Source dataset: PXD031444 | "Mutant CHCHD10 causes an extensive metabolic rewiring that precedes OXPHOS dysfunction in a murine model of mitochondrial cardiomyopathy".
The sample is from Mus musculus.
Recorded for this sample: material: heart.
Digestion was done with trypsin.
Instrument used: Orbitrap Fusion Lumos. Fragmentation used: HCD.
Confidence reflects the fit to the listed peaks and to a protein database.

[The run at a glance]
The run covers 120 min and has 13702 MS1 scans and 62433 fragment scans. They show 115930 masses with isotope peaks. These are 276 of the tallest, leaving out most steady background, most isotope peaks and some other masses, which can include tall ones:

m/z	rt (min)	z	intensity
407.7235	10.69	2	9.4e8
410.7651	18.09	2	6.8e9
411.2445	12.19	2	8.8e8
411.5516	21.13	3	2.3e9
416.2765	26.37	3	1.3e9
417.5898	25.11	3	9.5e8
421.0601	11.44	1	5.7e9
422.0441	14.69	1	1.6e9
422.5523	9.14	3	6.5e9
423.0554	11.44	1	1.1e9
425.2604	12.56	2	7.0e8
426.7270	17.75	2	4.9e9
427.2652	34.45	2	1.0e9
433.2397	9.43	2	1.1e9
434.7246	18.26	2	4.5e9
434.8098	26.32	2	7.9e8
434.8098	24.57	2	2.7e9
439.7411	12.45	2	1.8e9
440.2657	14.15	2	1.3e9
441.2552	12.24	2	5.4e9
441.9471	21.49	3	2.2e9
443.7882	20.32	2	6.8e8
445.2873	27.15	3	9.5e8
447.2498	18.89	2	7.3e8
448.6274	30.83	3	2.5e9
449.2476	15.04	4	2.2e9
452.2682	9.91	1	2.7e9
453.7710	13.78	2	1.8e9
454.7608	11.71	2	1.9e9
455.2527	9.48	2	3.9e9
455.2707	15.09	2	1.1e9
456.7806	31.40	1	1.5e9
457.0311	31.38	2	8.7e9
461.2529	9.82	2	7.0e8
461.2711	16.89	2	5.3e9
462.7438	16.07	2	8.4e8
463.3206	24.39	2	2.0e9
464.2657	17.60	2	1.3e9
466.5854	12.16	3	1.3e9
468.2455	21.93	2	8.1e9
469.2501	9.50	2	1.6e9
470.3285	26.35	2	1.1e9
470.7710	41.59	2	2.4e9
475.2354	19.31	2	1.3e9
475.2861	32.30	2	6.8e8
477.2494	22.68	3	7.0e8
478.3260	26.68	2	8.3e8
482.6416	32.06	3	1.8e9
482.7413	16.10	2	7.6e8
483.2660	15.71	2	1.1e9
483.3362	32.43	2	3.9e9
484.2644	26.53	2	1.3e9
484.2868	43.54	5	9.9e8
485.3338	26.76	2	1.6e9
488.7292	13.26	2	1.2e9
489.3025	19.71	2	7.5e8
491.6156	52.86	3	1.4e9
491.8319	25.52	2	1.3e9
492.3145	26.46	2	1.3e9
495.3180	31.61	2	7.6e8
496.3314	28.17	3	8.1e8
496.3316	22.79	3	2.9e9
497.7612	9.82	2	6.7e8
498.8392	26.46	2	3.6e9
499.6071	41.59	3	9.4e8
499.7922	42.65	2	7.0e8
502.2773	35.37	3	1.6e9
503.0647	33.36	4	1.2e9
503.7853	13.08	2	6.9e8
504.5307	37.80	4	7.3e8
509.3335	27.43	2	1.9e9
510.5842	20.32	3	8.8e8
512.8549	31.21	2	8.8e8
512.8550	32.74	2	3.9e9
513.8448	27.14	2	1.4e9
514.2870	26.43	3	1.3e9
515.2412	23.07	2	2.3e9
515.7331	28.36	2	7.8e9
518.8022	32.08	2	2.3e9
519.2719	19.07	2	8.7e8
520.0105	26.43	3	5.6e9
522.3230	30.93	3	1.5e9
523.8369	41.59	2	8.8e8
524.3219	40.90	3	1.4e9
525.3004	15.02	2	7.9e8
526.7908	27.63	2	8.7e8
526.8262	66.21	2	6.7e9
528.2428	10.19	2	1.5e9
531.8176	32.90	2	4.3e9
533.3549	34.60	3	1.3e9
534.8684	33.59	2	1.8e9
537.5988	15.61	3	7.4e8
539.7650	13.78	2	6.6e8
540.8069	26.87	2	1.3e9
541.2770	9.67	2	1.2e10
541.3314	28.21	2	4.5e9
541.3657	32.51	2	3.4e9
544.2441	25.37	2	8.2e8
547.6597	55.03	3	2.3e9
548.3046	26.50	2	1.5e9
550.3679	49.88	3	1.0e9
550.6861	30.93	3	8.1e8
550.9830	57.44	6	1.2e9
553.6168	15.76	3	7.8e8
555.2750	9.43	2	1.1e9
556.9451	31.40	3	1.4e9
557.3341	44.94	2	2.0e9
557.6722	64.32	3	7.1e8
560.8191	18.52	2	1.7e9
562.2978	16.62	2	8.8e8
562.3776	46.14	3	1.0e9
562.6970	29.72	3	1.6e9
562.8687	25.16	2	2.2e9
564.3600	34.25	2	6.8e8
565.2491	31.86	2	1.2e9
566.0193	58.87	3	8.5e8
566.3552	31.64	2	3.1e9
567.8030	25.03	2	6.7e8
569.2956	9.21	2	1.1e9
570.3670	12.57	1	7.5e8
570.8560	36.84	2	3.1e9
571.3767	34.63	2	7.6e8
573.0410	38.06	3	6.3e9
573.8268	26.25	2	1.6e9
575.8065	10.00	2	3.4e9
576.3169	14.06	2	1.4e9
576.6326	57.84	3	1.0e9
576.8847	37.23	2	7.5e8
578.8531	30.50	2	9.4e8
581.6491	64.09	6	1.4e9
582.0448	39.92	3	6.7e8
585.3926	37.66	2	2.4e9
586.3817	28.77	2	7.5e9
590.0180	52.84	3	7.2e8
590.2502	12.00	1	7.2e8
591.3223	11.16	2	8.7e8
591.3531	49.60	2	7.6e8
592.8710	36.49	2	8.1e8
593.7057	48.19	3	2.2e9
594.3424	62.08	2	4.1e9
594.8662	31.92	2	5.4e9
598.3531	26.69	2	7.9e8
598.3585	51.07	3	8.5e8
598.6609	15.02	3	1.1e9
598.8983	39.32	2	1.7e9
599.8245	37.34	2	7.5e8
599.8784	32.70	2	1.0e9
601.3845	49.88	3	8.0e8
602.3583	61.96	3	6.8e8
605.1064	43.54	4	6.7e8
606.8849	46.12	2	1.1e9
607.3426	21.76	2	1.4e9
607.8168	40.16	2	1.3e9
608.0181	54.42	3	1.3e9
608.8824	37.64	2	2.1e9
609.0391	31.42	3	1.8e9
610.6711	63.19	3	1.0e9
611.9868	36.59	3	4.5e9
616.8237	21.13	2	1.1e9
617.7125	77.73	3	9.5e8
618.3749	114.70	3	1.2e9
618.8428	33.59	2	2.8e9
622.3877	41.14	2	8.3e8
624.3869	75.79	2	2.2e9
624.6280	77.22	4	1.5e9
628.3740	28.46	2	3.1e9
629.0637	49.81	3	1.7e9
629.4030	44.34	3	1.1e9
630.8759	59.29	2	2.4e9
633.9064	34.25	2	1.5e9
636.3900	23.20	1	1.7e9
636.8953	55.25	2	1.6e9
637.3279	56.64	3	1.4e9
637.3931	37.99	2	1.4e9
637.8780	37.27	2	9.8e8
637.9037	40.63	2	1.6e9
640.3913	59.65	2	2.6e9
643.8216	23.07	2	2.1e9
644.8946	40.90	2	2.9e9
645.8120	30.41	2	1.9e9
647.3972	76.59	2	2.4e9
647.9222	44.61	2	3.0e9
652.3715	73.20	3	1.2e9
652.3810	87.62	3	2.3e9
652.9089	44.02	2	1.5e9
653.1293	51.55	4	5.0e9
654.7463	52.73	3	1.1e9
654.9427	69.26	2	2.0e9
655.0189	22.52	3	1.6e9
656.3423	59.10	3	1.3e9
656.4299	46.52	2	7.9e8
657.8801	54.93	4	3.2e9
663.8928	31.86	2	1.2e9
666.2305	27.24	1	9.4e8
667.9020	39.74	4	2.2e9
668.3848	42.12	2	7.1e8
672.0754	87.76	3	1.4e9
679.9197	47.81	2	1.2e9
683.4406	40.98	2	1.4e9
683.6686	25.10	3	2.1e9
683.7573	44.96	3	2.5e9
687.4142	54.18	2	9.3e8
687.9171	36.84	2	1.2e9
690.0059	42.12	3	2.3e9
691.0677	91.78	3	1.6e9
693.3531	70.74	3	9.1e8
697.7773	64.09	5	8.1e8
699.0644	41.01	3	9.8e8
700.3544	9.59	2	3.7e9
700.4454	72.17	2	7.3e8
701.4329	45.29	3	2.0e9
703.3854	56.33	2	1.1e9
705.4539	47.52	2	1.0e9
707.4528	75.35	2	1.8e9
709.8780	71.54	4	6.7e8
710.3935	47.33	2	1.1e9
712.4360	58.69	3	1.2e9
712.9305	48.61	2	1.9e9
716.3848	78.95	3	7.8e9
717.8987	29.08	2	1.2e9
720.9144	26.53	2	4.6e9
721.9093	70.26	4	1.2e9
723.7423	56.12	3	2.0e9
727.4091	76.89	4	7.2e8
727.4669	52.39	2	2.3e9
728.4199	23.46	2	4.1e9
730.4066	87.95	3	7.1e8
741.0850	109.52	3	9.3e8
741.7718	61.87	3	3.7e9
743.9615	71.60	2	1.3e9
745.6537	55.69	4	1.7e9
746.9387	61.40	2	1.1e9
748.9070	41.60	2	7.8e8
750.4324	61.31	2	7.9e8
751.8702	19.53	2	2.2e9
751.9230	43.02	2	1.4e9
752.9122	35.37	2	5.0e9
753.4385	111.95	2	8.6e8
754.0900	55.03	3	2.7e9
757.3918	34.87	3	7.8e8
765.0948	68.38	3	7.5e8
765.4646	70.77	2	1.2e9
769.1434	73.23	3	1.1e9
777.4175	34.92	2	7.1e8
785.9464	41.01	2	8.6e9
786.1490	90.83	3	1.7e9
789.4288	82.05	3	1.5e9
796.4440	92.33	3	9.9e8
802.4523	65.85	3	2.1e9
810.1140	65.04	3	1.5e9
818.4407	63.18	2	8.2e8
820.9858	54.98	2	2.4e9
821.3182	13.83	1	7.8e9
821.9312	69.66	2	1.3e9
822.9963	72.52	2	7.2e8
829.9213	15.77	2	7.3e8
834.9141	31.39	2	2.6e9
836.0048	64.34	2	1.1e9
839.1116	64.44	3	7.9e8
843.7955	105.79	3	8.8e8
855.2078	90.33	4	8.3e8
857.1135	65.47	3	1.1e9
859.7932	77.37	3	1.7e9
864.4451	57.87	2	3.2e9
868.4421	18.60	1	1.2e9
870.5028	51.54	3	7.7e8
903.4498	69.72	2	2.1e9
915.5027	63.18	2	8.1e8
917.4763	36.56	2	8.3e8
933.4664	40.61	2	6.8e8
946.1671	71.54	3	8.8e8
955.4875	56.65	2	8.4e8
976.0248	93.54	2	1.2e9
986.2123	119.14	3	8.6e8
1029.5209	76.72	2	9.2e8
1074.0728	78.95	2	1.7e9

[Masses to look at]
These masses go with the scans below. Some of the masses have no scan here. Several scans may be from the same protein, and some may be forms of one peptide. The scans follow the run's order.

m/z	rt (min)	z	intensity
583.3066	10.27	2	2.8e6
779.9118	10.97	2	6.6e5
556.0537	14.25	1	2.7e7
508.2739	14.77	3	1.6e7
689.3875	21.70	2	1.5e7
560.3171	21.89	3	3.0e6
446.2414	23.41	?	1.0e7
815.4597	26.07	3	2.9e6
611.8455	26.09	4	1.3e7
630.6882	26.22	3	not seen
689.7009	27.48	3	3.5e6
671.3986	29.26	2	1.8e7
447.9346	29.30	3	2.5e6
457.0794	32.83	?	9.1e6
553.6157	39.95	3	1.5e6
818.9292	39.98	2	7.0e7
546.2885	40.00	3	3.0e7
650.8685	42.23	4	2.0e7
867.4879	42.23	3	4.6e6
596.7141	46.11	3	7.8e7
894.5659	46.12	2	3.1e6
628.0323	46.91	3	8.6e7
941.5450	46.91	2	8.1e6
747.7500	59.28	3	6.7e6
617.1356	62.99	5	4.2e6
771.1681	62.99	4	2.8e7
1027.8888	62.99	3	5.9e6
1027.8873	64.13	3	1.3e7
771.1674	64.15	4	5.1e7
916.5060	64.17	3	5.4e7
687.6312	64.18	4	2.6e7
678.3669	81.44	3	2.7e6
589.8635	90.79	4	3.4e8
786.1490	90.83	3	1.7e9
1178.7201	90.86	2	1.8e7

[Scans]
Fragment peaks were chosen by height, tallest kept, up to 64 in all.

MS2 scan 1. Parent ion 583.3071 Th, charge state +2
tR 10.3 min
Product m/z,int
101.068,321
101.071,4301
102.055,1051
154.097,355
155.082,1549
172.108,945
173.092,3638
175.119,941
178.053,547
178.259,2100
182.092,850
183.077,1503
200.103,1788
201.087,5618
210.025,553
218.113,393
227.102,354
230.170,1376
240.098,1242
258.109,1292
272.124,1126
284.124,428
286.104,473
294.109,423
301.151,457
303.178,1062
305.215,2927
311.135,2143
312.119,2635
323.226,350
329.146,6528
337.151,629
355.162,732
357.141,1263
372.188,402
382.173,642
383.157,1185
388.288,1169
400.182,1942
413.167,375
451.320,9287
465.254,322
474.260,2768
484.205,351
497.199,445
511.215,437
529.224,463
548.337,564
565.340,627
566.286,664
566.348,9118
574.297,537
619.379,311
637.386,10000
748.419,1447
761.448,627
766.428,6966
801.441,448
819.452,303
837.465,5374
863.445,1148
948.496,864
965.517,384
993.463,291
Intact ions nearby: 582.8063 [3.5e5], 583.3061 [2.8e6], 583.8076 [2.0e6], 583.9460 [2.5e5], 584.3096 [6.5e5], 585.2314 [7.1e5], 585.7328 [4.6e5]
Best hit: AEQAEADK[+304.2071] 98%
Protein: Tropomyosin alpha-1 chain (Tpm1, P58771) (or a close relative)
Peak identities: 451.320 y_1 +K[+304.2071]; 566.348 y_2 +D; 637.386 y_3 +A; 766.428 y_4 +E; 837.465 y_5 +A; 965.517 y_6 +Q; 201.087 b_2 +AE; 329.146 b_3 +Q; 400.182 b_4 +A; 529.224 b_5 +E; 548.337 y_2-H2O; 619.379 y_3-H2O; 748.419 y_4-H2O; 819.452 y_5-H2O; 948.496 y_6-NH3; 474.260 y_6-H2O++; 183.077 b_2-H2O; 311.135 b_3-H2O; 312.119 b_3-NH3; 382.173 b_4-H2O; 383.157 b_4-NH3; 511.215 b_5-H2O; 173.092 a_2; 301.151 a_3; 372.188 a_4; 574.297 parent-H2O++; 172.108 int. QA-CO; 200.103 int. QA; 240.098 int. EQ-H2O; 258.109 int. EQ; 272.124 int. AEA; 101.071 Q immonium; 102.055 E immonium; 305.215 whole tag

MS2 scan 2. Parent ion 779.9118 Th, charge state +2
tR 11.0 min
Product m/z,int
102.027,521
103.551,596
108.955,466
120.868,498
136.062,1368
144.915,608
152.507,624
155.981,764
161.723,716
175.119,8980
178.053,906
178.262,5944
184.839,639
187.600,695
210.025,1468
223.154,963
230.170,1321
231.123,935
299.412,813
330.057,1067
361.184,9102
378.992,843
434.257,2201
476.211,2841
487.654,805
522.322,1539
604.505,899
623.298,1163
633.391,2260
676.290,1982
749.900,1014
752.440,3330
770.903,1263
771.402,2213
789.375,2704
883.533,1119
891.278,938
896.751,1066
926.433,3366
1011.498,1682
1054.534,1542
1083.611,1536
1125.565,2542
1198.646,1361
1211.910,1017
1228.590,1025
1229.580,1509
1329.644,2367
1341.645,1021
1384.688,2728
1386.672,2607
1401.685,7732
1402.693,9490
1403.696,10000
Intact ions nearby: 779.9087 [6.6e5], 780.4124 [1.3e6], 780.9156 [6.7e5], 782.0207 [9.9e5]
Best hit: EAK[+304.2071]HIAEDADR 99%
Protein: Tropomyosin alpha-1 chain (Tpm1, P58771)
Peak identities: 175.119 y_1 +R; 361.184 y_3 +AD; 476.211 y_4 +D; 676.290 y_6 +AE; 789.375 y_7 +I; 926.433 y_8 +H; 633.391 b_3 +EAK[+304.2071]; 883.533 b_5 +HI; 1083.611 b_7 +AE; 1198.646 b_8 +D; 752.440 b_4-H2O; 770.903 parent-H2O++; 771.402 parent-NH3++

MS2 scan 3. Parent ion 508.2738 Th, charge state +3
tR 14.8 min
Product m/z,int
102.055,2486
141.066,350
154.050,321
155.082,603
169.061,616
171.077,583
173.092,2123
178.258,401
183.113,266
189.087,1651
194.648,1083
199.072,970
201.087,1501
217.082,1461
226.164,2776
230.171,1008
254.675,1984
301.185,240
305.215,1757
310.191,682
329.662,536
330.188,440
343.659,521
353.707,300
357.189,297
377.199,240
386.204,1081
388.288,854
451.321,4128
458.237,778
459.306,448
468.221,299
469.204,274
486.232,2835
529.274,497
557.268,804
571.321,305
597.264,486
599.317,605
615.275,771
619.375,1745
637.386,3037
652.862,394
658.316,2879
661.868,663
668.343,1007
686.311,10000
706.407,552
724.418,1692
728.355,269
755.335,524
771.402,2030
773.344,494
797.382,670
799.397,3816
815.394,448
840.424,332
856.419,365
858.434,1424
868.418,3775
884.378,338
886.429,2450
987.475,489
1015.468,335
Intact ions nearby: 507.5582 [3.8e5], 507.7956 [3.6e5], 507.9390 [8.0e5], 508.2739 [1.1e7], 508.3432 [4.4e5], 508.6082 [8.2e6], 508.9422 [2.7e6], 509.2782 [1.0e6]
Best hit: AEERAELSEGK[+304.2071] 99%
Protein: Tropomyosin alpha-1 chain (Tpm1, P58771)
Peak identities: 451.321 y_1 +K[+304.2071]; 226.164 y_1++; 254.675 y_2++ +G; 637.386 y_3 +E; 724.418 y_4 +S; 661.868 y_9++; 201.087 b_2 +AE; 486.232 b_4 +ER; 557.268 b_5 +A; 686.311 b_6 +E; 343.659 b_6++; 799.397 b_7 +L; 886.429 b_8 +S; 1015.468 b_9 +E; 619.375 y_3-H2O; 310.191 y_3-H2O++; 706.407 y_4-H2O; 353.707 y_4-H2O++; 652.862 y_9-H2O++; 468.221 b_4-H2O; 469.204 b_4-NH3; 868.418 b_8-H2O; 173.092 a_2; 458.237 a_4; 529.274 a_5; 658.316 a_6; 771.402 a_7; 858.434 a_8; 987.475 a_9; 189.087 int. SE-CO; 199.072 int. SE-H2O; 217.082 int. SE; 357.189 int. ERA; 102.055 E immonium; 305.215 whole tag

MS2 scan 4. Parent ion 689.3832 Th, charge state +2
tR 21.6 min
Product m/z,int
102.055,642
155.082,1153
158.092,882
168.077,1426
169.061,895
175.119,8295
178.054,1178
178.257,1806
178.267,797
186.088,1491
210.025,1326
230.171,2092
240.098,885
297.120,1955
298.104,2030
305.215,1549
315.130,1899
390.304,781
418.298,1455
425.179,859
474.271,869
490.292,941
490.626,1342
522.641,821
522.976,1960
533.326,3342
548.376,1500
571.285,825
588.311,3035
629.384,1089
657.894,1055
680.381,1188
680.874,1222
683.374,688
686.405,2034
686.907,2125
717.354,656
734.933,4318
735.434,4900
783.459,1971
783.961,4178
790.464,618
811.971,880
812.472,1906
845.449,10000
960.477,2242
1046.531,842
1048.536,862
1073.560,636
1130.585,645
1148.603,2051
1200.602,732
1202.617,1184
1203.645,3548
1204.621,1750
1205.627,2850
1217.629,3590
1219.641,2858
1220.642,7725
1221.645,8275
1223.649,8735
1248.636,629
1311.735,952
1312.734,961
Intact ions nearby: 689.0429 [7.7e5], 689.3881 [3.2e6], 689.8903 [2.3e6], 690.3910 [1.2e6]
Best hit: LDK[+304.2071]ENAIDR 45%; alternatively LDK[+304.2071]ENALDR 45%
Protein: Tropomyosin alpha-1 chain (Tpm1, P58771) (or a close relative)
Peak identities, taking the likeliest candidate: 175.119 y_1 +R; 474.271 y_4 +AID; 588.311 y_5 +N; 717.354 y_6 +E; 790.464 b_4; 1203.645 b_8; 158.092 y_1-NH3; 571.285 y_5-NH3; 680.381 parent-H2O++; 680.874 parent-NH3++; 102.055 E immonium; 305.215 whole tag

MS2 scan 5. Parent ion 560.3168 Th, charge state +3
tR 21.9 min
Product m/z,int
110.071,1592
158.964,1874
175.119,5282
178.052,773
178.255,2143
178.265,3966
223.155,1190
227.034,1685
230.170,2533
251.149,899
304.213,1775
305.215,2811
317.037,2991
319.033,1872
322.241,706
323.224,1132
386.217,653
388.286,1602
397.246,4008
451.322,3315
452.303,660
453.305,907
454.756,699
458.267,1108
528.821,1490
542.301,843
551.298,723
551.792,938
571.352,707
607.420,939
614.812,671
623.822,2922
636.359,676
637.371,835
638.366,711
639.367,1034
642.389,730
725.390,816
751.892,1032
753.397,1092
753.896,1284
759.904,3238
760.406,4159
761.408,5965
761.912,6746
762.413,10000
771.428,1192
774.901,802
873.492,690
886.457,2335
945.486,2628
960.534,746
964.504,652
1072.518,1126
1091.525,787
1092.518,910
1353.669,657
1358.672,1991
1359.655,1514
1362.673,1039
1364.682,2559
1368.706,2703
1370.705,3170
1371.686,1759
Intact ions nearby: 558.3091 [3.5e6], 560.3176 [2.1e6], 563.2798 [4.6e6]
Best hit: [+304.2071]-H[+15.9949]IAEDADRK[+304.2071] 90%
Protein: Tropomyosin alpha-1 chain (Tpm1, P58771)
Peak identities: 451.322 y_1 +K[+304.2071]; 607.420 y_2 +R; 304.213 y_2++; 397.246 y_4++ +AD; 454.756 y_5++ +D; 458.267 b_1 +[+304.2071]-H[+15.9949]; 571.352 b_2 +I; 642.389 b_3 +A; 771.428 b_4 +E; 386.217 b_4++; 886.457 b_5 +D; 1072.518 b_7 +AD; 614.812 b_8++ +R; 110.071 H immonium; 305.215 whole tag

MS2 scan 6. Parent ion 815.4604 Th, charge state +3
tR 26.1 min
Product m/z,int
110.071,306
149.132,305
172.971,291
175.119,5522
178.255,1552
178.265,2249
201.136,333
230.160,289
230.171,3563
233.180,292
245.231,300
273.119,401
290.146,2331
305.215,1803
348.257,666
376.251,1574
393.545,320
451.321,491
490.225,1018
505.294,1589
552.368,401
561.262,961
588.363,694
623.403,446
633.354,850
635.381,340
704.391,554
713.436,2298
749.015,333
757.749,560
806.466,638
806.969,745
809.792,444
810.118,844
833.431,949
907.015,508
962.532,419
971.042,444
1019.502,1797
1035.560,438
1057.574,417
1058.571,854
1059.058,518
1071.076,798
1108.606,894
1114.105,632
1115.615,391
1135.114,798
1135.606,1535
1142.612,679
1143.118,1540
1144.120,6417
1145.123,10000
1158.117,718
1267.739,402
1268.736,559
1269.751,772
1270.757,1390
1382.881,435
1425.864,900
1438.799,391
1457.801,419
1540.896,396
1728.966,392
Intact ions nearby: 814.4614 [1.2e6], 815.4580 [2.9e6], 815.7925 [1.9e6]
Best hit: [+304.2071]-AEQAEADK[+304.2071]K[+304.2071]AAEDR 99%
Protein: Tropomyosin alpha-1 chain (Tpm1, P58771)
Peak identities: 175.119 y_1 +R; 290.146 y_2 +D; 490.225 y_4 +AE; 561.262 y_5 +A; 1425.864 y_7 +K[+304.2071]K[+304.2071]; 713.436 y_7++; 1540.896 y_8 +D; 806.466 y_9++ +A; 376.251 b_1 +[+304.2071]-A; 505.294 b_2 +E; 633.354 b_3 +Q; 704.391 b_4 +A; 833.431 b_5 +E; 1019.502 b_7 +AD; 273.119 y_2-NH3; 348.257 a_1; 305.215 whole tag; 806.969 y_9++ iso1

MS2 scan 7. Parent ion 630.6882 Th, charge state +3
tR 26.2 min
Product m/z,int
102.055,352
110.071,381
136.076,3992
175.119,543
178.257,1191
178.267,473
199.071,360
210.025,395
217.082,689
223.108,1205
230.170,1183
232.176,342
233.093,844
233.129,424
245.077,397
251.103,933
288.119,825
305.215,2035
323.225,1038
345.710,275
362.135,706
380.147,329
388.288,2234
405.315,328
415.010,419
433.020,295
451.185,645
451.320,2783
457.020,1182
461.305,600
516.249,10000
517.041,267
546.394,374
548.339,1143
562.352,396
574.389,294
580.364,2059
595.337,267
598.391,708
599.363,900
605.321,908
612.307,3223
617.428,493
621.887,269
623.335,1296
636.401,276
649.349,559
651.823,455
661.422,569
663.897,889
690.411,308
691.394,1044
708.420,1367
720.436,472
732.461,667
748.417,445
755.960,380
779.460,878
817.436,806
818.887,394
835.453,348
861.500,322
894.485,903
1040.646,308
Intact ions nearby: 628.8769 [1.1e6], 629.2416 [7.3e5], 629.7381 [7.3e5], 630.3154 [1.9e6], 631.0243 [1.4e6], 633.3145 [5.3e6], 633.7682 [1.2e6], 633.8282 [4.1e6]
Best hit: YSEALK[+304.2071]DAQEK[+304.2071] 99%
Protein: Tropomyosin alpha-1 chain (Tpm1, P58771) (or a close relative)
Peak identities: 451.320 y_1 +K[+304.2071]; 580.364 y_2 +E; 708.420 y_3 +Q; 779.460 y_4 +A; 894.485 y_5 +D; 663.897 y_6++ +K[+304.2071]; 720.436 y_7++ +L; 755.960 y_8++ +A; 251.103 b_2 +YS; 380.147 b_3 +E; 451.185 b_4 +A; 562.352 y_2-H2O; 690.411 y_3-H2O; 691.394 y_3-NH3; 345.710 y_3-H2O++; 233.093 b_2-H2O; 362.135 b_3-H2O; 223.108 a_2; 288.119 int. SEA; 617.428 int. ALK[+304.2071]; 661.422 int. LK[+304.2071]D; 732.461 int. ALK[+304.2071]D; 102.055 E immonium; 136.076 Y immonium; 305.215 whole tag

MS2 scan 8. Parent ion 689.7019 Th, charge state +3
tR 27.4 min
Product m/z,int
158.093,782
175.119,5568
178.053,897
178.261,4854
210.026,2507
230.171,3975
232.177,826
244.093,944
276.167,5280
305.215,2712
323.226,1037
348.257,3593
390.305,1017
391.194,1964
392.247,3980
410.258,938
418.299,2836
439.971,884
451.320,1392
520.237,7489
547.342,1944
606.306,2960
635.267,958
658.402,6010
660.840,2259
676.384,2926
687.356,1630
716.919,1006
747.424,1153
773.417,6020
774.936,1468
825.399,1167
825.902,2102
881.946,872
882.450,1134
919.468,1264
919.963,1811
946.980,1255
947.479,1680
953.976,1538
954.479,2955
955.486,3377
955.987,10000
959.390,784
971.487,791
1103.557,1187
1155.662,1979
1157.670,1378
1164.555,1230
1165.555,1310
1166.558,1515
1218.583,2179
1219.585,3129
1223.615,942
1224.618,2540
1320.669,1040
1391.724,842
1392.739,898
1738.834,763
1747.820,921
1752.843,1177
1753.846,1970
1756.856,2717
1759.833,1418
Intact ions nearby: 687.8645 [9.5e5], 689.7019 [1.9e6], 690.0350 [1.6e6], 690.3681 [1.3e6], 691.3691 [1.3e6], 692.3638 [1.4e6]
Best hit: [+304.2071]-LEEAE[-18.0106]K[+304.2071]AADESER 85%
Protein: Tropomyosin alpha-1 chain (Tpm1, P58771) (or a close relative)
Peak identities: 175.119 y_1 +R; 391.194 y_3 +SE; 520.237 y_4 +E; 635.267 y_5 +D; 1320.669 y_9; 660.840 y_9++; 825.399 y_12++ +EEA; 418.299 b_1 +[+304.2071]-L; 547.342 b_2 +E; 676.384 b_3 +E; 747.424 b_4 +A; 716.919 b_8++; 158.093 y_1-NH3; 687.356 y_10-H2O++; 390.305 a_1; 305.215 whole tag; 825.902 y_12++ iso1

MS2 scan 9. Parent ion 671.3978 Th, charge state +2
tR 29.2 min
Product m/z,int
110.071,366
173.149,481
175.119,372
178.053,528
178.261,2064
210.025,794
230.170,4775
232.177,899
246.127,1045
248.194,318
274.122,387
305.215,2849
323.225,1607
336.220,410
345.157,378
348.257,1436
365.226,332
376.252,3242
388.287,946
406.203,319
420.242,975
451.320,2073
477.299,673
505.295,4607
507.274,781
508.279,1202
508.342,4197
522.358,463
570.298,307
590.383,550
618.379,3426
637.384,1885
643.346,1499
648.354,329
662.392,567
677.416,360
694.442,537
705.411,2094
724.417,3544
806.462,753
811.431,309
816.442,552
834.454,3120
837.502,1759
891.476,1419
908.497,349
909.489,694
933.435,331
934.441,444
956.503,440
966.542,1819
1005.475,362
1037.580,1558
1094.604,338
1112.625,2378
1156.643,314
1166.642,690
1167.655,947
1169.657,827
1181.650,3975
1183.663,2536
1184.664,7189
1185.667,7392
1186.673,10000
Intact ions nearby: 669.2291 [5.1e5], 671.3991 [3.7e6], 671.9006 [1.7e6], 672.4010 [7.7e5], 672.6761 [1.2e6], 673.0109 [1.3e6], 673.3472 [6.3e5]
Relative to scan 3, the neutral mass is about 181.02 Da lighter. Shared peaks include that scan's y_1, y_3 and y_4. Moved by the same mass: that scan's b_5 to 376.252 (b_1 here), b_6 to 505.295 (b_2 here), b_7 to 618.379 (b_3 here), b_8 to 705.411 (b_4 here), b_9 to 834.454 (b_5 here).
Best hit: [+304.2071]-AELSEGK[+304.2071] 99%
Protein: Tropomyosin alpha-1 chain (Tpm1, P58771)
Peak identities: 451.320 y_1 +K[+304.2071]; 508.342 y_2 +G; 637.384 y_3 +E; 724.417 y_4 +S; 837.502 y_5 +L; 966.542 y_6 +E; 376.252 b_1 +[+304.2071]-A; 505.295 b_2 +E; 618.379 b_3 +L; 705.411 b_4 +S; 834.454 b_5 +E; 891.476 b_6 +G; 816.442 b_5-H2O; 348.257 a_1; 477.299 a_2; 590.383 a_3; 677.416 a_4; 806.462 a_5; 662.392 parent-H2O++; 305.215 whole tag

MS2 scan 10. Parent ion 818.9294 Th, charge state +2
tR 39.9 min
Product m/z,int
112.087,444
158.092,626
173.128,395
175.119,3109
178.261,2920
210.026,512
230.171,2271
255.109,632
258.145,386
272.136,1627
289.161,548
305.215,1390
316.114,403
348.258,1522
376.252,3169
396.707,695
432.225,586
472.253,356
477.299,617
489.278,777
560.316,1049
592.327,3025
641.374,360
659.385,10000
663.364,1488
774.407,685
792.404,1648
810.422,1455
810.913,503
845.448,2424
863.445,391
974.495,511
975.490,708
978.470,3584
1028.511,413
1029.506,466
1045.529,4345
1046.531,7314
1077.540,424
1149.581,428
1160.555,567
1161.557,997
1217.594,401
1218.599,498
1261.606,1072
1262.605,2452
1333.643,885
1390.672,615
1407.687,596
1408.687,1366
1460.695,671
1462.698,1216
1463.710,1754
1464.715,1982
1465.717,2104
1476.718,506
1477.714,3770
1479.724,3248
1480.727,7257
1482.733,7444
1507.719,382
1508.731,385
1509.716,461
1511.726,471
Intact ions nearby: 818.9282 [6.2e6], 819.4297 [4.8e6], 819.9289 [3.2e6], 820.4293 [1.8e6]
Best hit: [+304.2071]-ATDAEADVASLNR 99%
Protein: Tropomyosin alpha-1 chain (Tpm1, P58771) (or a close relative)
Peak identities: 175.119 y_1 +R; 289.161 y_2 +N; 489.278 y_4 +SL; 560.316 y_5 +A; 659.385 y_6 +V; 774.407 y_7 +D; 845.448 y_8 +A; 974.495 y_9 +E; 1045.529 y_10 +A; 1160.555 y_11 +D; 1261.606 y_12 +T; 376.252 b_1 +[+304.2071]-A; 477.299 b_2 +T; 592.327 b_3 +D; 663.364 b_4 +A; 792.404 b_5 +E; 863.445 b_6 +A; 978.470 b_7 +D; 1077.540 b_8 +V; 158.092 y_1-NH3; 272.136 y_2-NH3; 472.253 y_4-NH3; 641.374 y_6-H2O; 1028.511 y_10-NH3; 1217.594 b_10-H2O; 348.258 a_1; 258.145 int. VAS; 316.114 int. DAE; 112.087 R-NH3 immonium; 305.215 whole tag; 1029.506 y_10-NH3 iso1; 1218.599 b_10-H2O iso1

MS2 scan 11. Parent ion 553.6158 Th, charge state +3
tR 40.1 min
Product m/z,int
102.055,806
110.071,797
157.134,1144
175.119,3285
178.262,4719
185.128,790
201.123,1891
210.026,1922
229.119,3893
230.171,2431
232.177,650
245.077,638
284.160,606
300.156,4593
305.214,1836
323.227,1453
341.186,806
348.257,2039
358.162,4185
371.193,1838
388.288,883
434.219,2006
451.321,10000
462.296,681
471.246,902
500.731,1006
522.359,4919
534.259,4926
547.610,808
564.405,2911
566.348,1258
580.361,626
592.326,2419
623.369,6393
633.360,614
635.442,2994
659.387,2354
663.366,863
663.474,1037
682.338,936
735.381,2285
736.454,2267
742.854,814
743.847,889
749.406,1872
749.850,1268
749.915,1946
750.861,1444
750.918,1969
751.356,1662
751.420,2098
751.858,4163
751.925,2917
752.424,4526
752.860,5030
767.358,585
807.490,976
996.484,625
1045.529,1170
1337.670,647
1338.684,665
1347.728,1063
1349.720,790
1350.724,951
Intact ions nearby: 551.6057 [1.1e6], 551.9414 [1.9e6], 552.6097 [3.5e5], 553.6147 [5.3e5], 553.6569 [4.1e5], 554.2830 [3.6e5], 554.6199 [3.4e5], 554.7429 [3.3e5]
Best hit: [+304.2071]-ATDAEADVASLNR, carrying a sodium ion in place of a proton (+21.982 Da) at an undetermined site 25%
Protein: Tropomyosin alpha-1 chain (Tpm1, P58771) (or a close relative), if the peptide is right
Peak identities: 175.119 y_1 +R; 659.387 y_6; 434.219 y_8++ +AD[+21.9819]; 996.484 y_9 +E; 534.259 y_10++ +A; 592.326 b_3 +[+304.2071]-ATD; 663.366 b_4 +A; 348.257 a_1; 547.610 parent-H2O+++; 102.055 E immonium; 305.214 whole tag

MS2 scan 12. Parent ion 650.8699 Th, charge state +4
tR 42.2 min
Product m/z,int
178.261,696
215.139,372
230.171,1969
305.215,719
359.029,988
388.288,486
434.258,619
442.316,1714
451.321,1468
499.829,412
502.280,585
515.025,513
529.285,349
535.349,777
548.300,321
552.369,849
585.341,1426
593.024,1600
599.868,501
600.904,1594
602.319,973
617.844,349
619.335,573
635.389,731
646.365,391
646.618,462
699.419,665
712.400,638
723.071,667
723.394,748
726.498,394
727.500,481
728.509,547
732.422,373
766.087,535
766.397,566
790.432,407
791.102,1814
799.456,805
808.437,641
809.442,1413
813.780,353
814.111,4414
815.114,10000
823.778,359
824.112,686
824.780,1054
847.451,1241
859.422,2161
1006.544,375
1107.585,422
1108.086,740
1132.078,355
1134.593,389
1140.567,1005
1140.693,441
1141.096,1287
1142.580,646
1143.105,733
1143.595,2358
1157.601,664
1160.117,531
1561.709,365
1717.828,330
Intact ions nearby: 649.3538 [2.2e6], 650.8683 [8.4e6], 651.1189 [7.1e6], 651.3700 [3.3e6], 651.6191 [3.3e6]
Best hit: [+304.2071]-ENAIDRAEQAEADK[+304.2071]K[+304.2071] 50%; alternatively [+304.2071]-ENALDRAEQAEADK[+304.2071]K[+304.2071] 50%
Protein: Tropomyosin alpha-1 chain (Tpm1, P58771) (or a close relative)
Peak identities, taking the likeliest candidate: 451.321 y_1 +K[+304.2071]; 442.316 y_2++ +K[+304.2071]; 499.829 y_3++ +D; 535.349 y_4++ +A; 599.868 y_5++ +E; 635.389 y_6++ +A; 699.419 y_7++ +Q; 799.456 y_9++ +AE; 585.341 y_10+++ +R; 723.071 y_14+++; 434.258 b_1 +[+304.2071]-E; 548.300 b_2 +N; 619.335 b_3 +A; 732.422 b_4 +I; 847.451 b_5 +D; 502.280 b_6++ +R; 602.319 b_8++ +AE; 766.397 b_11++ +QAE; 1717.828 b_13 +AD; 859.422 b_13++; 529.285 b_7-NH3++; 646.365 parent-H2O++++; 646.618 parent-NH3++++; 305.215 whole tag

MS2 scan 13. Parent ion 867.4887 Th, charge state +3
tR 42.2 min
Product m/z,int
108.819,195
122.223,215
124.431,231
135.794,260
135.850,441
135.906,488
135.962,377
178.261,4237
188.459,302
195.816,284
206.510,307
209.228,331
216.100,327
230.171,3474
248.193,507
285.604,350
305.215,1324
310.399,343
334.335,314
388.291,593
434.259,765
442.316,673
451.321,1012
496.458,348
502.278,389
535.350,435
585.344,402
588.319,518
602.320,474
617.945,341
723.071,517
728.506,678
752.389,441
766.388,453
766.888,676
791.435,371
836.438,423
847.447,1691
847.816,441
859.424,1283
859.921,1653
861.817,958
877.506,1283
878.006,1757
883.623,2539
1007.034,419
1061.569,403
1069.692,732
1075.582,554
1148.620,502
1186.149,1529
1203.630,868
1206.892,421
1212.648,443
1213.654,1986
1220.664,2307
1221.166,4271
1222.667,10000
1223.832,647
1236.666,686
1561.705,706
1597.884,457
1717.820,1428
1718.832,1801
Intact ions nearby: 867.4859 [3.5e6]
Best hit: [+304.2071]-ENAIDRAEQAEADK[+304.2071]K[+304.2071] 50%; alternatively [+304.2071]-ENALDRAEQAEADK[+304.2071]K[+304.2071] 50%
Protein: Tropomyosin alpha-1 chain (Tpm1, P58771) (or a close relative)
Peak identities, taking the likeliest candidate: 451.321 y_1 +K[+304.2071]; 883.623 y_2 +K[+304.2071]; 442.316 y_2++; 1069.692 y_4 +AD; 535.350 y_4++; 1597.884 y_9; 877.506 y_10++ +R; 723.071 y_14+++; 434.259 b_1 +[+304.2071]-E; 847.447 b_5; 502.278 b_6++ +R; 1203.630 b_8 +AE; 602.320 b_8++; 766.388 b_11++ +QAE; 1717.820 b_13 +AD; 859.424 b_13++; 1075.582 b_14++ +K[+304.2071]; 861.817 parent-NH3+++; 305.215 whole tag; 766.888 b_11++ iso1; 859.921 b_13++ iso1; 878.006 y_10++ iso1; 1718.832 b_13 iso1

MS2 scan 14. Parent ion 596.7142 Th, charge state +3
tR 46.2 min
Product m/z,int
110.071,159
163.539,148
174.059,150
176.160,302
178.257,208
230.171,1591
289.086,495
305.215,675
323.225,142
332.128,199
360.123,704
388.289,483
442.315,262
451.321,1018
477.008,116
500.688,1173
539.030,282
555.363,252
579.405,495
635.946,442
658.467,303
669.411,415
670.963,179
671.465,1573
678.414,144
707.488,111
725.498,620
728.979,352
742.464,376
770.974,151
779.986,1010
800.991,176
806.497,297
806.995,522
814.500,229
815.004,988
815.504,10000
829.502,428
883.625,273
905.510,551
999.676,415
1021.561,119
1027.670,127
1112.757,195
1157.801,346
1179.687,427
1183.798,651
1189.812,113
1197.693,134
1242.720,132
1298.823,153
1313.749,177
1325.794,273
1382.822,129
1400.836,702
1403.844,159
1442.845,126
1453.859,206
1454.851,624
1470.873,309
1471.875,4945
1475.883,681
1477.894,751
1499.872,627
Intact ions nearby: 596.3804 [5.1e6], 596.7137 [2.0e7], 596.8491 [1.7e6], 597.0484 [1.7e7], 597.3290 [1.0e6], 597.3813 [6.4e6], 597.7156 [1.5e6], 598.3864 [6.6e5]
Best hit: [+42.0106]-MDAIK[+304.2071]K[+304.2071]K[+304.2071] 90%
Protein: Tropomyosin alpha-1 chain (Tpm1, P58771) (or a close relative)
Peak identities: 451.321 y_1 +K[+304.2071]; 883.625 y_2 +K[+304.2071]; 442.315 y_2++; 658.467 y_3++ +K[+304.2071]; 477.008 y_4+++ +I; 500.688 y_5+++ +A; 539.030 y_6+++ +D; 174.059 b_1 +[+42.0106]-M; 289.086 b_2 +D; 360.123 b_3 +A; 905.510 b_5 +IK[+304.2071]; 669.411 b_6++ +K[+304.2071]; 332.128 a_3; 305.215 whole tag

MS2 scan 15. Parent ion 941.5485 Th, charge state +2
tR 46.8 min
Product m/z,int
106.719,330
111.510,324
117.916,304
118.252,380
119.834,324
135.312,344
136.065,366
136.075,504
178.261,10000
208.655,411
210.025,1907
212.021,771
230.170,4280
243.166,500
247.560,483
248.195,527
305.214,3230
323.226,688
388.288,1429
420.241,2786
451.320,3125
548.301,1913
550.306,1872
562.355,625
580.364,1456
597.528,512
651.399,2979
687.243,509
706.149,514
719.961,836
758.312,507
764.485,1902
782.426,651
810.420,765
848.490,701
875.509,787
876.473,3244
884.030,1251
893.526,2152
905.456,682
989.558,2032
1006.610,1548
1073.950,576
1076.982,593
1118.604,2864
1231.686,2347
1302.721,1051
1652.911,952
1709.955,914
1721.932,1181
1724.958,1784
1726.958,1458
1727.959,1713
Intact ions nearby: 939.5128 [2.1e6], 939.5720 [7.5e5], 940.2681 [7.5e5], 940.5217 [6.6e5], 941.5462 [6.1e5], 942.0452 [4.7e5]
Best hit: DAQEK[+304.2071]LELAEK[+304.2071] 99%
Protein: Tropomyosin alpha-1 chain (Tpm1, P58771) (or a close relative)
Peak identities: 451.320 y_1 +K[+304.2071]; 580.364 y_2 +E; 651.399 y_3 +A; 764.485 y_4 +L; 893.526 y_5 +E; 1006.610 y_6 +L; 719.961 y_7++ +K[+304.2071]; 884.030 y_10++ +AQE; 876.473 b_5; 989.558 b_6 +L; 1118.604 b_7 +E; 1231.686 b_8 +L; 1302.721 b_9 +A; 562.355 y_2-H2O; 875.509 y_5-H2O; 305.214 whole tag

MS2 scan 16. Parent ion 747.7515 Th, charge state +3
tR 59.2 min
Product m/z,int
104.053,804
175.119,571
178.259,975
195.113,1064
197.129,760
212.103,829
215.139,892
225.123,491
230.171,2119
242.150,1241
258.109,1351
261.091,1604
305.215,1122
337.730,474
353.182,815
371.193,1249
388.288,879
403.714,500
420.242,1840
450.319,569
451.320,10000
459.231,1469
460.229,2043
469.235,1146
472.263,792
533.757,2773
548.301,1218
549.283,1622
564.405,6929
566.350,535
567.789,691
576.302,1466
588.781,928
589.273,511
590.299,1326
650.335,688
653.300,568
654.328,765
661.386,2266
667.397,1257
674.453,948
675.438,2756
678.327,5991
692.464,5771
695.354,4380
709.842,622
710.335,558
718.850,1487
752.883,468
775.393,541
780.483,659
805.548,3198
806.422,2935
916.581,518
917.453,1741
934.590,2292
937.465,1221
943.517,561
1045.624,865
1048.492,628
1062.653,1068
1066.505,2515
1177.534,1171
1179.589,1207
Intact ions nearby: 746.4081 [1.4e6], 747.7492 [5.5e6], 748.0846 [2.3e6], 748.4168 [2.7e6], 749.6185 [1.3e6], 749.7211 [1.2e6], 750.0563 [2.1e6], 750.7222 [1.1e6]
Best hit: DEEK[+304.2071]MELQEIQLK[+304.2071] 50%; alternatively DEEK[+304.2071]MEIQEIQLK[+304.2071] 50%
Protein: Tropomyosin alpha-1 chain (Tpm1, P58771) (or a close relative)
Peak identities, taking the likeliest candidate: 451.320 y_1 +K[+304.2071]; 564.405 y_2 +L; 692.464 y_3 +Q; 805.548 y_4 +I; 934.590 y_5 +E; 1062.653 y_6 +Q; 806.422 b_4; 403.714 b_4++; 937.465 b_5 +M; 469.235 b_5++; 1066.505 b_6 +E; 533.757 b_6++; 1179.589 b_7 +L; 590.299 b_7++; 654.328 b_8++ +Q; 718.850 b_9++ +E; 775.393 b_10++ +I; 674.453 y_3-H2O; 675.438 y_3-NH3; 916.581 y_5-H2O; 1045.624 y_6-NH3; 460.229 b_5-H2O++; 1048.492 b_6-H2O; 709.842 b_9-H2O++; 710.335 b_9-NH3++; 242.150 int. LQ; 258.109 int. QE; 261.091 int. ME; 353.182 int. ELQ-H2O; 371.193 int. ELQ; 104.053 M immonium; 305.215 whole tag

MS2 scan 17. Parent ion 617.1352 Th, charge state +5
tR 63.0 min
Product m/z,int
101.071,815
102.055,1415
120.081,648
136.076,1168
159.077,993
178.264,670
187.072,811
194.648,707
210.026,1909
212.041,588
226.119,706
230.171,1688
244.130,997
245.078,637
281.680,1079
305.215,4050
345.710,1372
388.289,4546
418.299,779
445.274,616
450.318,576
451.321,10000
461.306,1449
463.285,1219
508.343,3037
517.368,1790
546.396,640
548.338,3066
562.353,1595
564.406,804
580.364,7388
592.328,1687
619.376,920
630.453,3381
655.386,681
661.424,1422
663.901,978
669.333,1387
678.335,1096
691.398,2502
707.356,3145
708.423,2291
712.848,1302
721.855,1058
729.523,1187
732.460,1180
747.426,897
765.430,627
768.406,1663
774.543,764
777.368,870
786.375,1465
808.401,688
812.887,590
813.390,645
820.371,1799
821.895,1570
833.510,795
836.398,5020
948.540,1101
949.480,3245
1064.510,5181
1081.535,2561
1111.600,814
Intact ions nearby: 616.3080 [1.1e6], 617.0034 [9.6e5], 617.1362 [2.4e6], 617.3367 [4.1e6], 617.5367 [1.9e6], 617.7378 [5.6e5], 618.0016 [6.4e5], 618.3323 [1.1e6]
Compared with scan 7, this peptide measures about 1191.60 Da heavier. The peaks in common include that scan's y_1, y_2, y_3 and y_6++.
Best hit: GTEDELDK[+304.2071]YSEALK[+304.2071]DAQEK[+304.2071] 99%
Protein: Tropomyosin alpha-1 chain (Tpm1, P58771) (or a close relative)
Peak identities: 451.321 y_1 +K[+304.2071]; 580.364 y_2 +E; 708.423 y_3 +Q; 663.901 y_6++ +K[+304.2071]DA; 159.077 b_2 +GT; 678.335 b_9++; 721.855 b_10++ +S; 786.375 b_11++ +E; 821.895 b_12++ +A; 768.406 b_15+++ +LK[+304.2071]D; 562.353 y_2-H2O; 281.680 y_2-H2O++; 691.398 y_3-NH3; 345.710 y_3-H2O++; 655.386 y_6-NH3++; 669.333 b_9-H2O++; 712.848 b_10-H2O++; 777.368 b_11-H2O++; 812.887 b_12-H2O++; 619.376 int. K[+304.2071]DA; 661.424 int. LDK[+304.2071]; 732.460 int. ALK[+304.2071]D; 101.071 Q immonium; 102.055 E immonium; 136.076 Y immonium; 305.215 whole tag; 813.390 b_12-H2O++ iso1

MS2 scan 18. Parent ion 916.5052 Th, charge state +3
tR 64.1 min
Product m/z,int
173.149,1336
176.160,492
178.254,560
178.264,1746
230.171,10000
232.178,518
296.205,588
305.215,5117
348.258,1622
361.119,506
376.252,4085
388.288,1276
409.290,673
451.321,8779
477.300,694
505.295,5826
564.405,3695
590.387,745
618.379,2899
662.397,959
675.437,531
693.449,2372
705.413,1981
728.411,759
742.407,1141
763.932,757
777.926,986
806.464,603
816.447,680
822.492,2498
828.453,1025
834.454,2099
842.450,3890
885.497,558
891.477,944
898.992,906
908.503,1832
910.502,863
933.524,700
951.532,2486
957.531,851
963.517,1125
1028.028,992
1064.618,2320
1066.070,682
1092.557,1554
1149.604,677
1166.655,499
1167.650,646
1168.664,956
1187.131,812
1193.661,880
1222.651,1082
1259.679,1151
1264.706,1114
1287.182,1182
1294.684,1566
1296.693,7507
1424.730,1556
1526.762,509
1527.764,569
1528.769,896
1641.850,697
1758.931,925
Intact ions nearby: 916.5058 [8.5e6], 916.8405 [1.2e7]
Relative to scan 9, the neutral mass is about 1405.71 Da heavier. Shared peaks include scan 9's b_1, b_2, b_3, b_4, b_5, b_6 and y_1.
Best hit: [+304.2071]-AELSEGK[+304.2071]C[+57.0215]AELEEELK[+304.2071] 99%
Protein: Tropomyosin alpha-1 chain (Tpm1, P58771)
Peak identities: 451.321 y_1 +K[+304.2071]; 564.405 y_2 +L; 693.449 y_3 +E; 822.492 y_4 +E; 951.532 y_5 +E; 1064.618 y_6 +L; 1193.661 y_7 +E; 1264.706 y_8 +A; 1424.730 y_9 +C[+57.0215]; 957.531 y_11++ +GK[+304.2071]; 376.252 b_1 +[+304.2071]-A; 505.295 b_2 +E; 618.379 b_3 +L; 705.413 b_4 +S; 834.454 b_5 +E; 891.477 b_6 +G; 662.397 b_7++ +K[+304.2071]; 742.407 b_8++ +C[+57.0215]; 777.926 b_9++ +A; 842.450 b_10++ +E; 898.992 b_11++ +L; 963.517 b_12++ +E; 1028.028 b_13++ +E; 1092.557 b_14++ +E; 675.437 y_3-H2O; 933.524 y_5-H2O; 816.447 b_5-H2O; 348.258 a_1; 477.300 a_2; 590.387 a_3; 806.464 a_5; 910.502 parent-H2O+++; 361.119 int. C[+57.0215]AE; 305.215 whole tag

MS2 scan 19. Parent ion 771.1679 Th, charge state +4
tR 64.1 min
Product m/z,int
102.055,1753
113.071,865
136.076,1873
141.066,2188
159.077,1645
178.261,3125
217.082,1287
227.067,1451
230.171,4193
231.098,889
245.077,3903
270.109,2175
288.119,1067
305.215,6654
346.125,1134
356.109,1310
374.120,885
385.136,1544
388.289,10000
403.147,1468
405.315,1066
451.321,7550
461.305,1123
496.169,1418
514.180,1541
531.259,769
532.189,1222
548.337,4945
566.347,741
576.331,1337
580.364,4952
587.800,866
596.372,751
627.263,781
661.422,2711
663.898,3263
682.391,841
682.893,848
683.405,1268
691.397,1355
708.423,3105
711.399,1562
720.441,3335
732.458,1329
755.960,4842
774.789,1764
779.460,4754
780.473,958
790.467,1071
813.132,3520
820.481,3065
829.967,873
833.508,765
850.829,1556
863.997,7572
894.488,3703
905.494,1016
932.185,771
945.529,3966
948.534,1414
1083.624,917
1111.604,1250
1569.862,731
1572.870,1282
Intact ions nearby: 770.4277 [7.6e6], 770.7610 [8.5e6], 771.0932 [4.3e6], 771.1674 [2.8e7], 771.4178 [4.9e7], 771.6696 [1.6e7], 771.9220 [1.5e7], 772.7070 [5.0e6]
Same neutral mass as scan 17, at another charge. The peaks in common include scan 17's b_2, y_1, y_2, y_3 and y_6++.
Best hit: GTEDELDK[+304.2071]YSEALK[+304.2071]DAQEK[+304.2071] 99%
Protein: Tropomyosin alpha-1 chain (Tpm1, P58771) (or a close relative)
Peak identities: 451.321 y_1 +K[+304.2071]; 580.364 y_2 +E; 708.423 y_3 +Q; 779.460 y_4 +A; 894.488 y_5 +D; 663.898 y_6++ +K[+304.2071]; 720.441 y_7++ +L; 755.960 y_8++ +A; 820.481 y_9++ +E; 863.997 y_10++ +S; 576.331 y_10+++; 945.529 y_11++ +Y; 774.789 y_12+++ +K[+304.2071]; 813.132 y_13+++ +D; 850.829 y_14+++ +L; 932.185 y_16+++ +DE; 159.077 b_2 +GT; 288.119 b_3 +E; 403.147 b_4 +D; 532.189 b_5 +E; 691.397 y_3-NH3; 141.066 b_2-H2O; 270.109 b_3-H2O; 385.136 b_4-H2O; 514.180 b_5-H2O; 627.263 b_6-H2O; 587.800 b_8-H2O++; 217.082 int. SE; 227.067 int. ED-H2O; 231.098 int. TE; 245.077 int. ED; 346.125 int. TED; 356.109 int. EDE-H2O; 374.120 int. EDE; 548.337 int. DK[+304.2071]; 596.372 int. K[+304.2071]Y; 661.422 int. LDK[+304.2071]; 683.405 int. K[+304.2071]YS; 711.399 int. DK[+304.2071]Y; 732.458 int. ALK[+304.2071]D; 790.467 int. ELDK[+304.2071]; 102.055 E immonium; 136.076 Y immonium; 305.215 whole tag

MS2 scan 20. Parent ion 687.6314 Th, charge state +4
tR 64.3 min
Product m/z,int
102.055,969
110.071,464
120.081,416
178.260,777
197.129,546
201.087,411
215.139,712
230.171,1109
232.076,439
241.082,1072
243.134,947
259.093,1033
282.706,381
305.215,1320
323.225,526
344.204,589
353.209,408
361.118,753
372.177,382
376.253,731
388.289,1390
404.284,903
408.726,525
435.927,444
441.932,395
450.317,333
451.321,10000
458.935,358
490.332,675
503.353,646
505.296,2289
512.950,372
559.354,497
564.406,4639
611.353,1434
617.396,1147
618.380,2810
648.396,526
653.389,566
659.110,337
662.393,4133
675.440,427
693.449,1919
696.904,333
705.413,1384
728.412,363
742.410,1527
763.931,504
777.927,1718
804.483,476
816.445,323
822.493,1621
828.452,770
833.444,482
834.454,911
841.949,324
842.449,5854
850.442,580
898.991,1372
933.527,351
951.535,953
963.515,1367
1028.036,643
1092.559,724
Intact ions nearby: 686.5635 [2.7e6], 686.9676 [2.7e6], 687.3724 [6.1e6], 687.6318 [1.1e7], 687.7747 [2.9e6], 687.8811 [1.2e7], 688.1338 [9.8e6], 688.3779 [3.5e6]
The same neutral mass as scan 18, in a different charge state and at about the same time. The peaks in common include that scan's b_12++, b_13++, b_14++, y_1, y_2, y_3, y_4 and y_5.
Best hit: [+304.2071]-AELSEGK[+304.2071]C[+57.0215]AELEEELK[+304.2071] 99%
Protein: Tropomyosin alpha-1 chain (Tpm1, P58771)
Peak identities: 451.321 y_1 +K[+304.2071]; 564.406 y_2 +L; 282.706 y_2++; 693.449 y_3 +E; 822.493 y_4 +E; 951.535 y_5 +E; 376.253 b_1 +[+304.2071]-A; 505.296 b_2 +E; 618.380 b_3 +L; 705.413 b_4 +S; 834.454 b_5 +E; 662.393 b_7++ +GK[+304.2071]; 742.410 b_8++ +C[+57.0215]; 777.927 b_9++ +A; 842.449 b_10++ +E; 898.991 b_11++ +L; 963.515 b_12++ +E; 1028.036 b_13++ +E; 1092.559 b_14++ +E; 675.440 y_3-H2O; 804.483 y_4-H2O; 933.527 y_5-H2O; 816.445 b_5-H2O; 653.389 b_7-H2O++; 833.444 b_10-H2O++; 201.087 int. AE; 215.139 int. EL-CO; 232.076 int. C[+57.0215]A; 241.082 int. EE-H2O; 243.134 int. EL; 259.093 int. EE; 361.118 int. C[+57.0215]AE; 372.177 int. ELE; 490.332 int. GK[+304.2071]; 102.055 E immonium; 305.215 whole tag

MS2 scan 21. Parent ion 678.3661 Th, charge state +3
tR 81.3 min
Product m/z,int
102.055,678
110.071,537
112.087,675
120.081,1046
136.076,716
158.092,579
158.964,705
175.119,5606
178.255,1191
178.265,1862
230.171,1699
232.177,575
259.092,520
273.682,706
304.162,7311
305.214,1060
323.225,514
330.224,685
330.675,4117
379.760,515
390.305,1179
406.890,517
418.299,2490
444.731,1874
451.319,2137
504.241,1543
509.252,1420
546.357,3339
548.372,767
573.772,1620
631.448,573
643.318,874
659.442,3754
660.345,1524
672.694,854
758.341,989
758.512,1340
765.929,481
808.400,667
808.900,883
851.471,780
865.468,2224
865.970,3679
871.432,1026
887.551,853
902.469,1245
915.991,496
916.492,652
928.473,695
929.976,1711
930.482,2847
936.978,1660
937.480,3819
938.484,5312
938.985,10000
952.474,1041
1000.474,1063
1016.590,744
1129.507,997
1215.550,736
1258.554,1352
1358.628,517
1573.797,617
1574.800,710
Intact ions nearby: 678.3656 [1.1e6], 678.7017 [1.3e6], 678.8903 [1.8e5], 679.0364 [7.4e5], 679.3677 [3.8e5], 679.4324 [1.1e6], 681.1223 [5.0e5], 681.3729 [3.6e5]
Best hit: [+304.2071]-IQLVEEELDRAQ[+0.9840]ER 90%
Protein: Tropomyosin alpha-1 chain (Tpm1, P58771) (or a close relative)
Peak identities: 175.119 y_1 +R; 304.162 y_2 +E; 504.241 y_4 +AQ[+0.9840]; 660.345 y_5 +R; 330.675 y_5++; 444.731 y_7++ +LD; 509.252 y_8++ +E; 573.772 y_9++ +E; 808.400 y_13++; 418.299 b_1 +[+304.2071]-I; 546.357 b_2 +Q; 659.442 b_3 +L; 758.512 b_4 +V; 887.551 b_5 +E; 1016.590 b_6 +E; 865.468 b_12++; 158.092 y_1-NH3; 643.318 y_5-NH3; 758.341 y_6-NH3; 871.432 y_7-NH3; 1000.474 y_8-NH3; 1129.507 y_9-NH3; 1258.554 y_10-NH3; 390.305 a_1; 631.448 a_3; 672.694 parent-NH3+++; 259.092 int. EE; 102.055 E immonium; 112.087 R-NH3 immonium; 305.214 whole tag; 808.900 y_13++ iso1; 865.970 b_12++ iso1

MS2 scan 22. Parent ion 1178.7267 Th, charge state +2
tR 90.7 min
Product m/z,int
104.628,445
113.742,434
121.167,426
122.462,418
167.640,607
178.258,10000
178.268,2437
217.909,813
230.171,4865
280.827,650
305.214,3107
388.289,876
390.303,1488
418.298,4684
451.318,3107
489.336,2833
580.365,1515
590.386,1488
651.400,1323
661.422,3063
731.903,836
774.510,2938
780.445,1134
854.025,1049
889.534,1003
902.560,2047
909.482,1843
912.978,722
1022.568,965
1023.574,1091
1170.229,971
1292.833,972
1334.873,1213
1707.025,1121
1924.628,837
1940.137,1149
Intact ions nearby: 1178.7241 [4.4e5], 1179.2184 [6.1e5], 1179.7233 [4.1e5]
Best hit: [+304.2071]-LATALQK[+304.2071]LEEAEK[+304.2071] 90%
Protein: Tropomyosin alpha-1 chain (Tpm1, P58771) (or a close relative)
Peak identities: 451.318 y_1 +K[+304.2071]; 580.365 y_2 +E; 651.400 y_3 +A; 780.445 y_4 +E; 909.482 y_5 +E; 1022.568 y_6 +L; 418.298 b_1 +[+304.2071]-L; 489.336 b_2 +A; 590.386 b_3 +T; 661.422 b_4 +A; 774.510 b_5 +L; 902.560 b_6 +Q; 1334.873 b_7 +K[+304.2071]; 390.303 a_1; 305.214 whole tag; 1023.574 y_6 iso1

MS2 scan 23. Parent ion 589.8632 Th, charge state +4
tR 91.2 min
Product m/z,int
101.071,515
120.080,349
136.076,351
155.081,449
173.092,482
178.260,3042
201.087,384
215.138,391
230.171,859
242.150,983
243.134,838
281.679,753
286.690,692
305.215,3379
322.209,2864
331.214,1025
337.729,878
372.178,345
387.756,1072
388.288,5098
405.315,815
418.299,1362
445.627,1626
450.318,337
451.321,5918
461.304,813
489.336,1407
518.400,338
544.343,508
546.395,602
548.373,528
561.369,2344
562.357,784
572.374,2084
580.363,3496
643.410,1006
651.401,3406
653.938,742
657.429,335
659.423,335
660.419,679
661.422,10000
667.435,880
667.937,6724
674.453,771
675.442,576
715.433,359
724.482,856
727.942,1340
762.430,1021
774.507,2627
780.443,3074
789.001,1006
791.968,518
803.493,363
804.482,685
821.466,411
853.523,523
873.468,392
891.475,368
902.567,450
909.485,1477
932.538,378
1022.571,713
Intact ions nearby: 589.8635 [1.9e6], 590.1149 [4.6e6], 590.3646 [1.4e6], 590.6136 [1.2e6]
The same neutral mass as scan 22, at another charge. The peaks in common include scan 22's b_5, b_6, y_1, y_2, y_3, y_4, y_5 and y_6.
Best hit: [+304.2071]-LATALQK[+304.2071]LEEAEK[+304.2071] 99%
Protein: Tropomyosin alpha-1 chain (Tpm1, P58771) (or a close relative)
Peak identities: 451.321 y_1 +K[+304.2071]; 580.363 y_2 +E; 651.401 y_3 +A; 780.443 y_4 +E; 909.485 y_5 +E; 1022.571 y_6 +L; 727.942 y_7++ +K[+304.2071]; 791.968 y_8++ +Q; 418.299 b_1 +[+304.2071]-L; 489.336 b_2 +A; 661.422 b_4 +TA; 774.507 b_5 +L; 902.567 b_6 +Q; 667.937 b_7++ +K[+304.2071]; 724.482 b_8++ +L; 789.001 b_9++ +E; 853.523 b_10++ +E; 562.357 y_2-H2O; 281.679 y_2-H2O++; 762.430 y_4-H2O; 891.475 y_5-H2O; 572.374 b_3-H2O; 643.410 b_4-H2O; 659.423 b_7-NH3++; 155.081 int. AT-H2O; 173.092 int. AT; 201.087 int. EA; 215.138 int. LE-CO; 242.150 int. LQ; 243.134 int. LE; 372.178 int. LEE; 518.400 int. K[+304.2071]L-CO; 546.395 int. K[+304.2071]L; 561.369 int. QK[+304.2071]; 657.429 int. K[+304.2071]LE-H2O; 674.453 int. LQK[+304.2071]; 675.442 int. K[+304.2071]LE; 803.493 int. QK[+304.2071]LE; 804.482 int. K[+304.2071]LEE; 101.071 Q immonium; 305.215 whole tag

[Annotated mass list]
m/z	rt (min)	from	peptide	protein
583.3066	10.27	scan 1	AEQAEADK[+304.2071]	Tpm1 (or a close relative)
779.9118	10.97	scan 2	EAK[+304.2071]HIAEDADR	Tpm1
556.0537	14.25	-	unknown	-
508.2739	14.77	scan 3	AEERAELSEGK[+304.2071]	Tpm1
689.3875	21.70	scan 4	LDK[+304.2071]ENAIDR (I or L uncertain)	Tpm1 (or a close relative)
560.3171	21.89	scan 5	[+304.2071]-H[+15.9949]IAEDADRK[+304.2071]	Tpm1
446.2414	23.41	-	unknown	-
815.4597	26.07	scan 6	[+304.2071]-AEQAEADK[+304.2071]K[+304.2071]AAEDR	Tpm1
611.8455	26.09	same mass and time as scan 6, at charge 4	[+304.2071]-AEQAEADK[+304.2071]K[+304.2071]AAEDR	Tpm1
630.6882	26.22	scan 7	YSEALK[+304.2071]DAQEK[+304.2071]	Tpm1 (or a close relative)
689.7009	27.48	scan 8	[+304.2071]-LEEAE[-18.0106]K[+304.2071]AADESER	Tpm1 (or a close relative)
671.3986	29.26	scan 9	[+304.2071]-AELSEGK[+304.2071]	Tpm1
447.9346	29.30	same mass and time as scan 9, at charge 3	[+304.2071]-AELSEGK[+304.2071]	Tpm1
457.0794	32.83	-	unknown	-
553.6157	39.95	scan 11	[+304.2071]-ATDAEADVASLNR, carrying a sodium ion in place of a proton (+21.982 Da) at an undetermined site (only a guess)	Tpm1 (or a close relative), if the peptide is right
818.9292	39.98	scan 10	[+304.2071]-ATDAEADVASLNR	Tpm1 (or a close relative)
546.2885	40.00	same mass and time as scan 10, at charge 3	[+304.2071]-ATDAEADVASLNR	Tpm1 (or a close relative)
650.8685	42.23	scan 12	[+304.2071]-ENAIDRAEQAEADK[+304.2071]K[+304.2071] (I or L uncertain)	Tpm1 (or a close relative)
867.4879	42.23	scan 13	[+304.2071]-ENAIDRAEQAEADK[+304.2071]K[+304.2071] (I or L uncertain)	Tpm1 (or a close relative)
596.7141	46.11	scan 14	[+42.0106]-MDAIK[+304.2071]K[+304.2071]K[+304.2071]	Tpm1 (or a close relative)
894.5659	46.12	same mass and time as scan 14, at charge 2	[+42.0106]-MDAIK[+304.2071]K[+304.2071]K[+304.2071]	Tpm1 (or a close relative)
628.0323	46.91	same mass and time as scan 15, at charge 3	DAQEK[+304.2071]LELAEK[+304.2071]	Tpm1 (or a close relative)
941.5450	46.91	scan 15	DAQEK[+304.2071]LELAEK[+304.2071]	Tpm1 (or a close relative)
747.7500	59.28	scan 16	DEEK[+304.2071]MELQEIQLK[+304.2071] (I or L uncertain)	Tpm1 (or a close relative)
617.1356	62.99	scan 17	GTEDELDK[+304.2071]YSEALK[+304.2071]DAQEK[+304.2071]	Tpm1 (or a close relative)
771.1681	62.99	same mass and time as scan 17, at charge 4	GTEDELDK[+304.2071]YSEALK[+304.2071]DAQEK[+304.2071]	Tpm1 (or a close relative)
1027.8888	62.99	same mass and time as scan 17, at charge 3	GTEDELDK[+304.2071]YSEALK[+304.2071]DAQEK[+304.2071]	Tpm1 (or a close relative)
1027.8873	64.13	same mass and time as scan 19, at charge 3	GTEDELDK[+304.2071]YSEALK[+304.2071]DAQEK[+304.2071]	Tpm1 (or a close relative)
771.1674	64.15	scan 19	GTEDELDK[+304.2071]YSEALK[+304.2071]DAQEK[+304.2071]	Tpm1 (or a close relative)
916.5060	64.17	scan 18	[+304.2071]-AELSEGK[+304.2071]C[+57.0215]AELEEELK[+304.2071]	Tpm1
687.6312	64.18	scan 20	[+304.2071]-AELSEGK[+304.2071]C[+57.0215]AELEEELK[+304.2071]	Tpm1
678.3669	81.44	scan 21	[+304.2071]-IQLVEEELDRAQ[+0.9840]ER	Tpm1 (or a close relative)
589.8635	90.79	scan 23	[+304.2071]-LATALQK[+304.2071]LEEAEK[+304.2071]	Tpm1 (or a close relative)
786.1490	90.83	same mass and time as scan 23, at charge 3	[+304.2071]-LATALQK[+304.2071]LEEAEK[+304.2071]	Tpm1 (or a close relative)
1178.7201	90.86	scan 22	[+304.2071]-LATALQK[+304.2071]LEEAEK[+304.2071]	Tpm1 (or a close relative)

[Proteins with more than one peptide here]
- Scans 1, 2, 3, 4, 5, 6, 7, 8, 9, 10, 12, 13, 14, 15, 16, 17, 18, 19, 20, 21, 22 and 23: 18 peptides of Tropomyosin alpha-1 chain (Tpm1, P58771). These scans cover residues 1-7, 13-35, 52-76, 78-90, 92-125, 137-161 and 179-198 of its 284 residues. 12 of the peptides could also come from a close relative. Scan 11 may belong here too.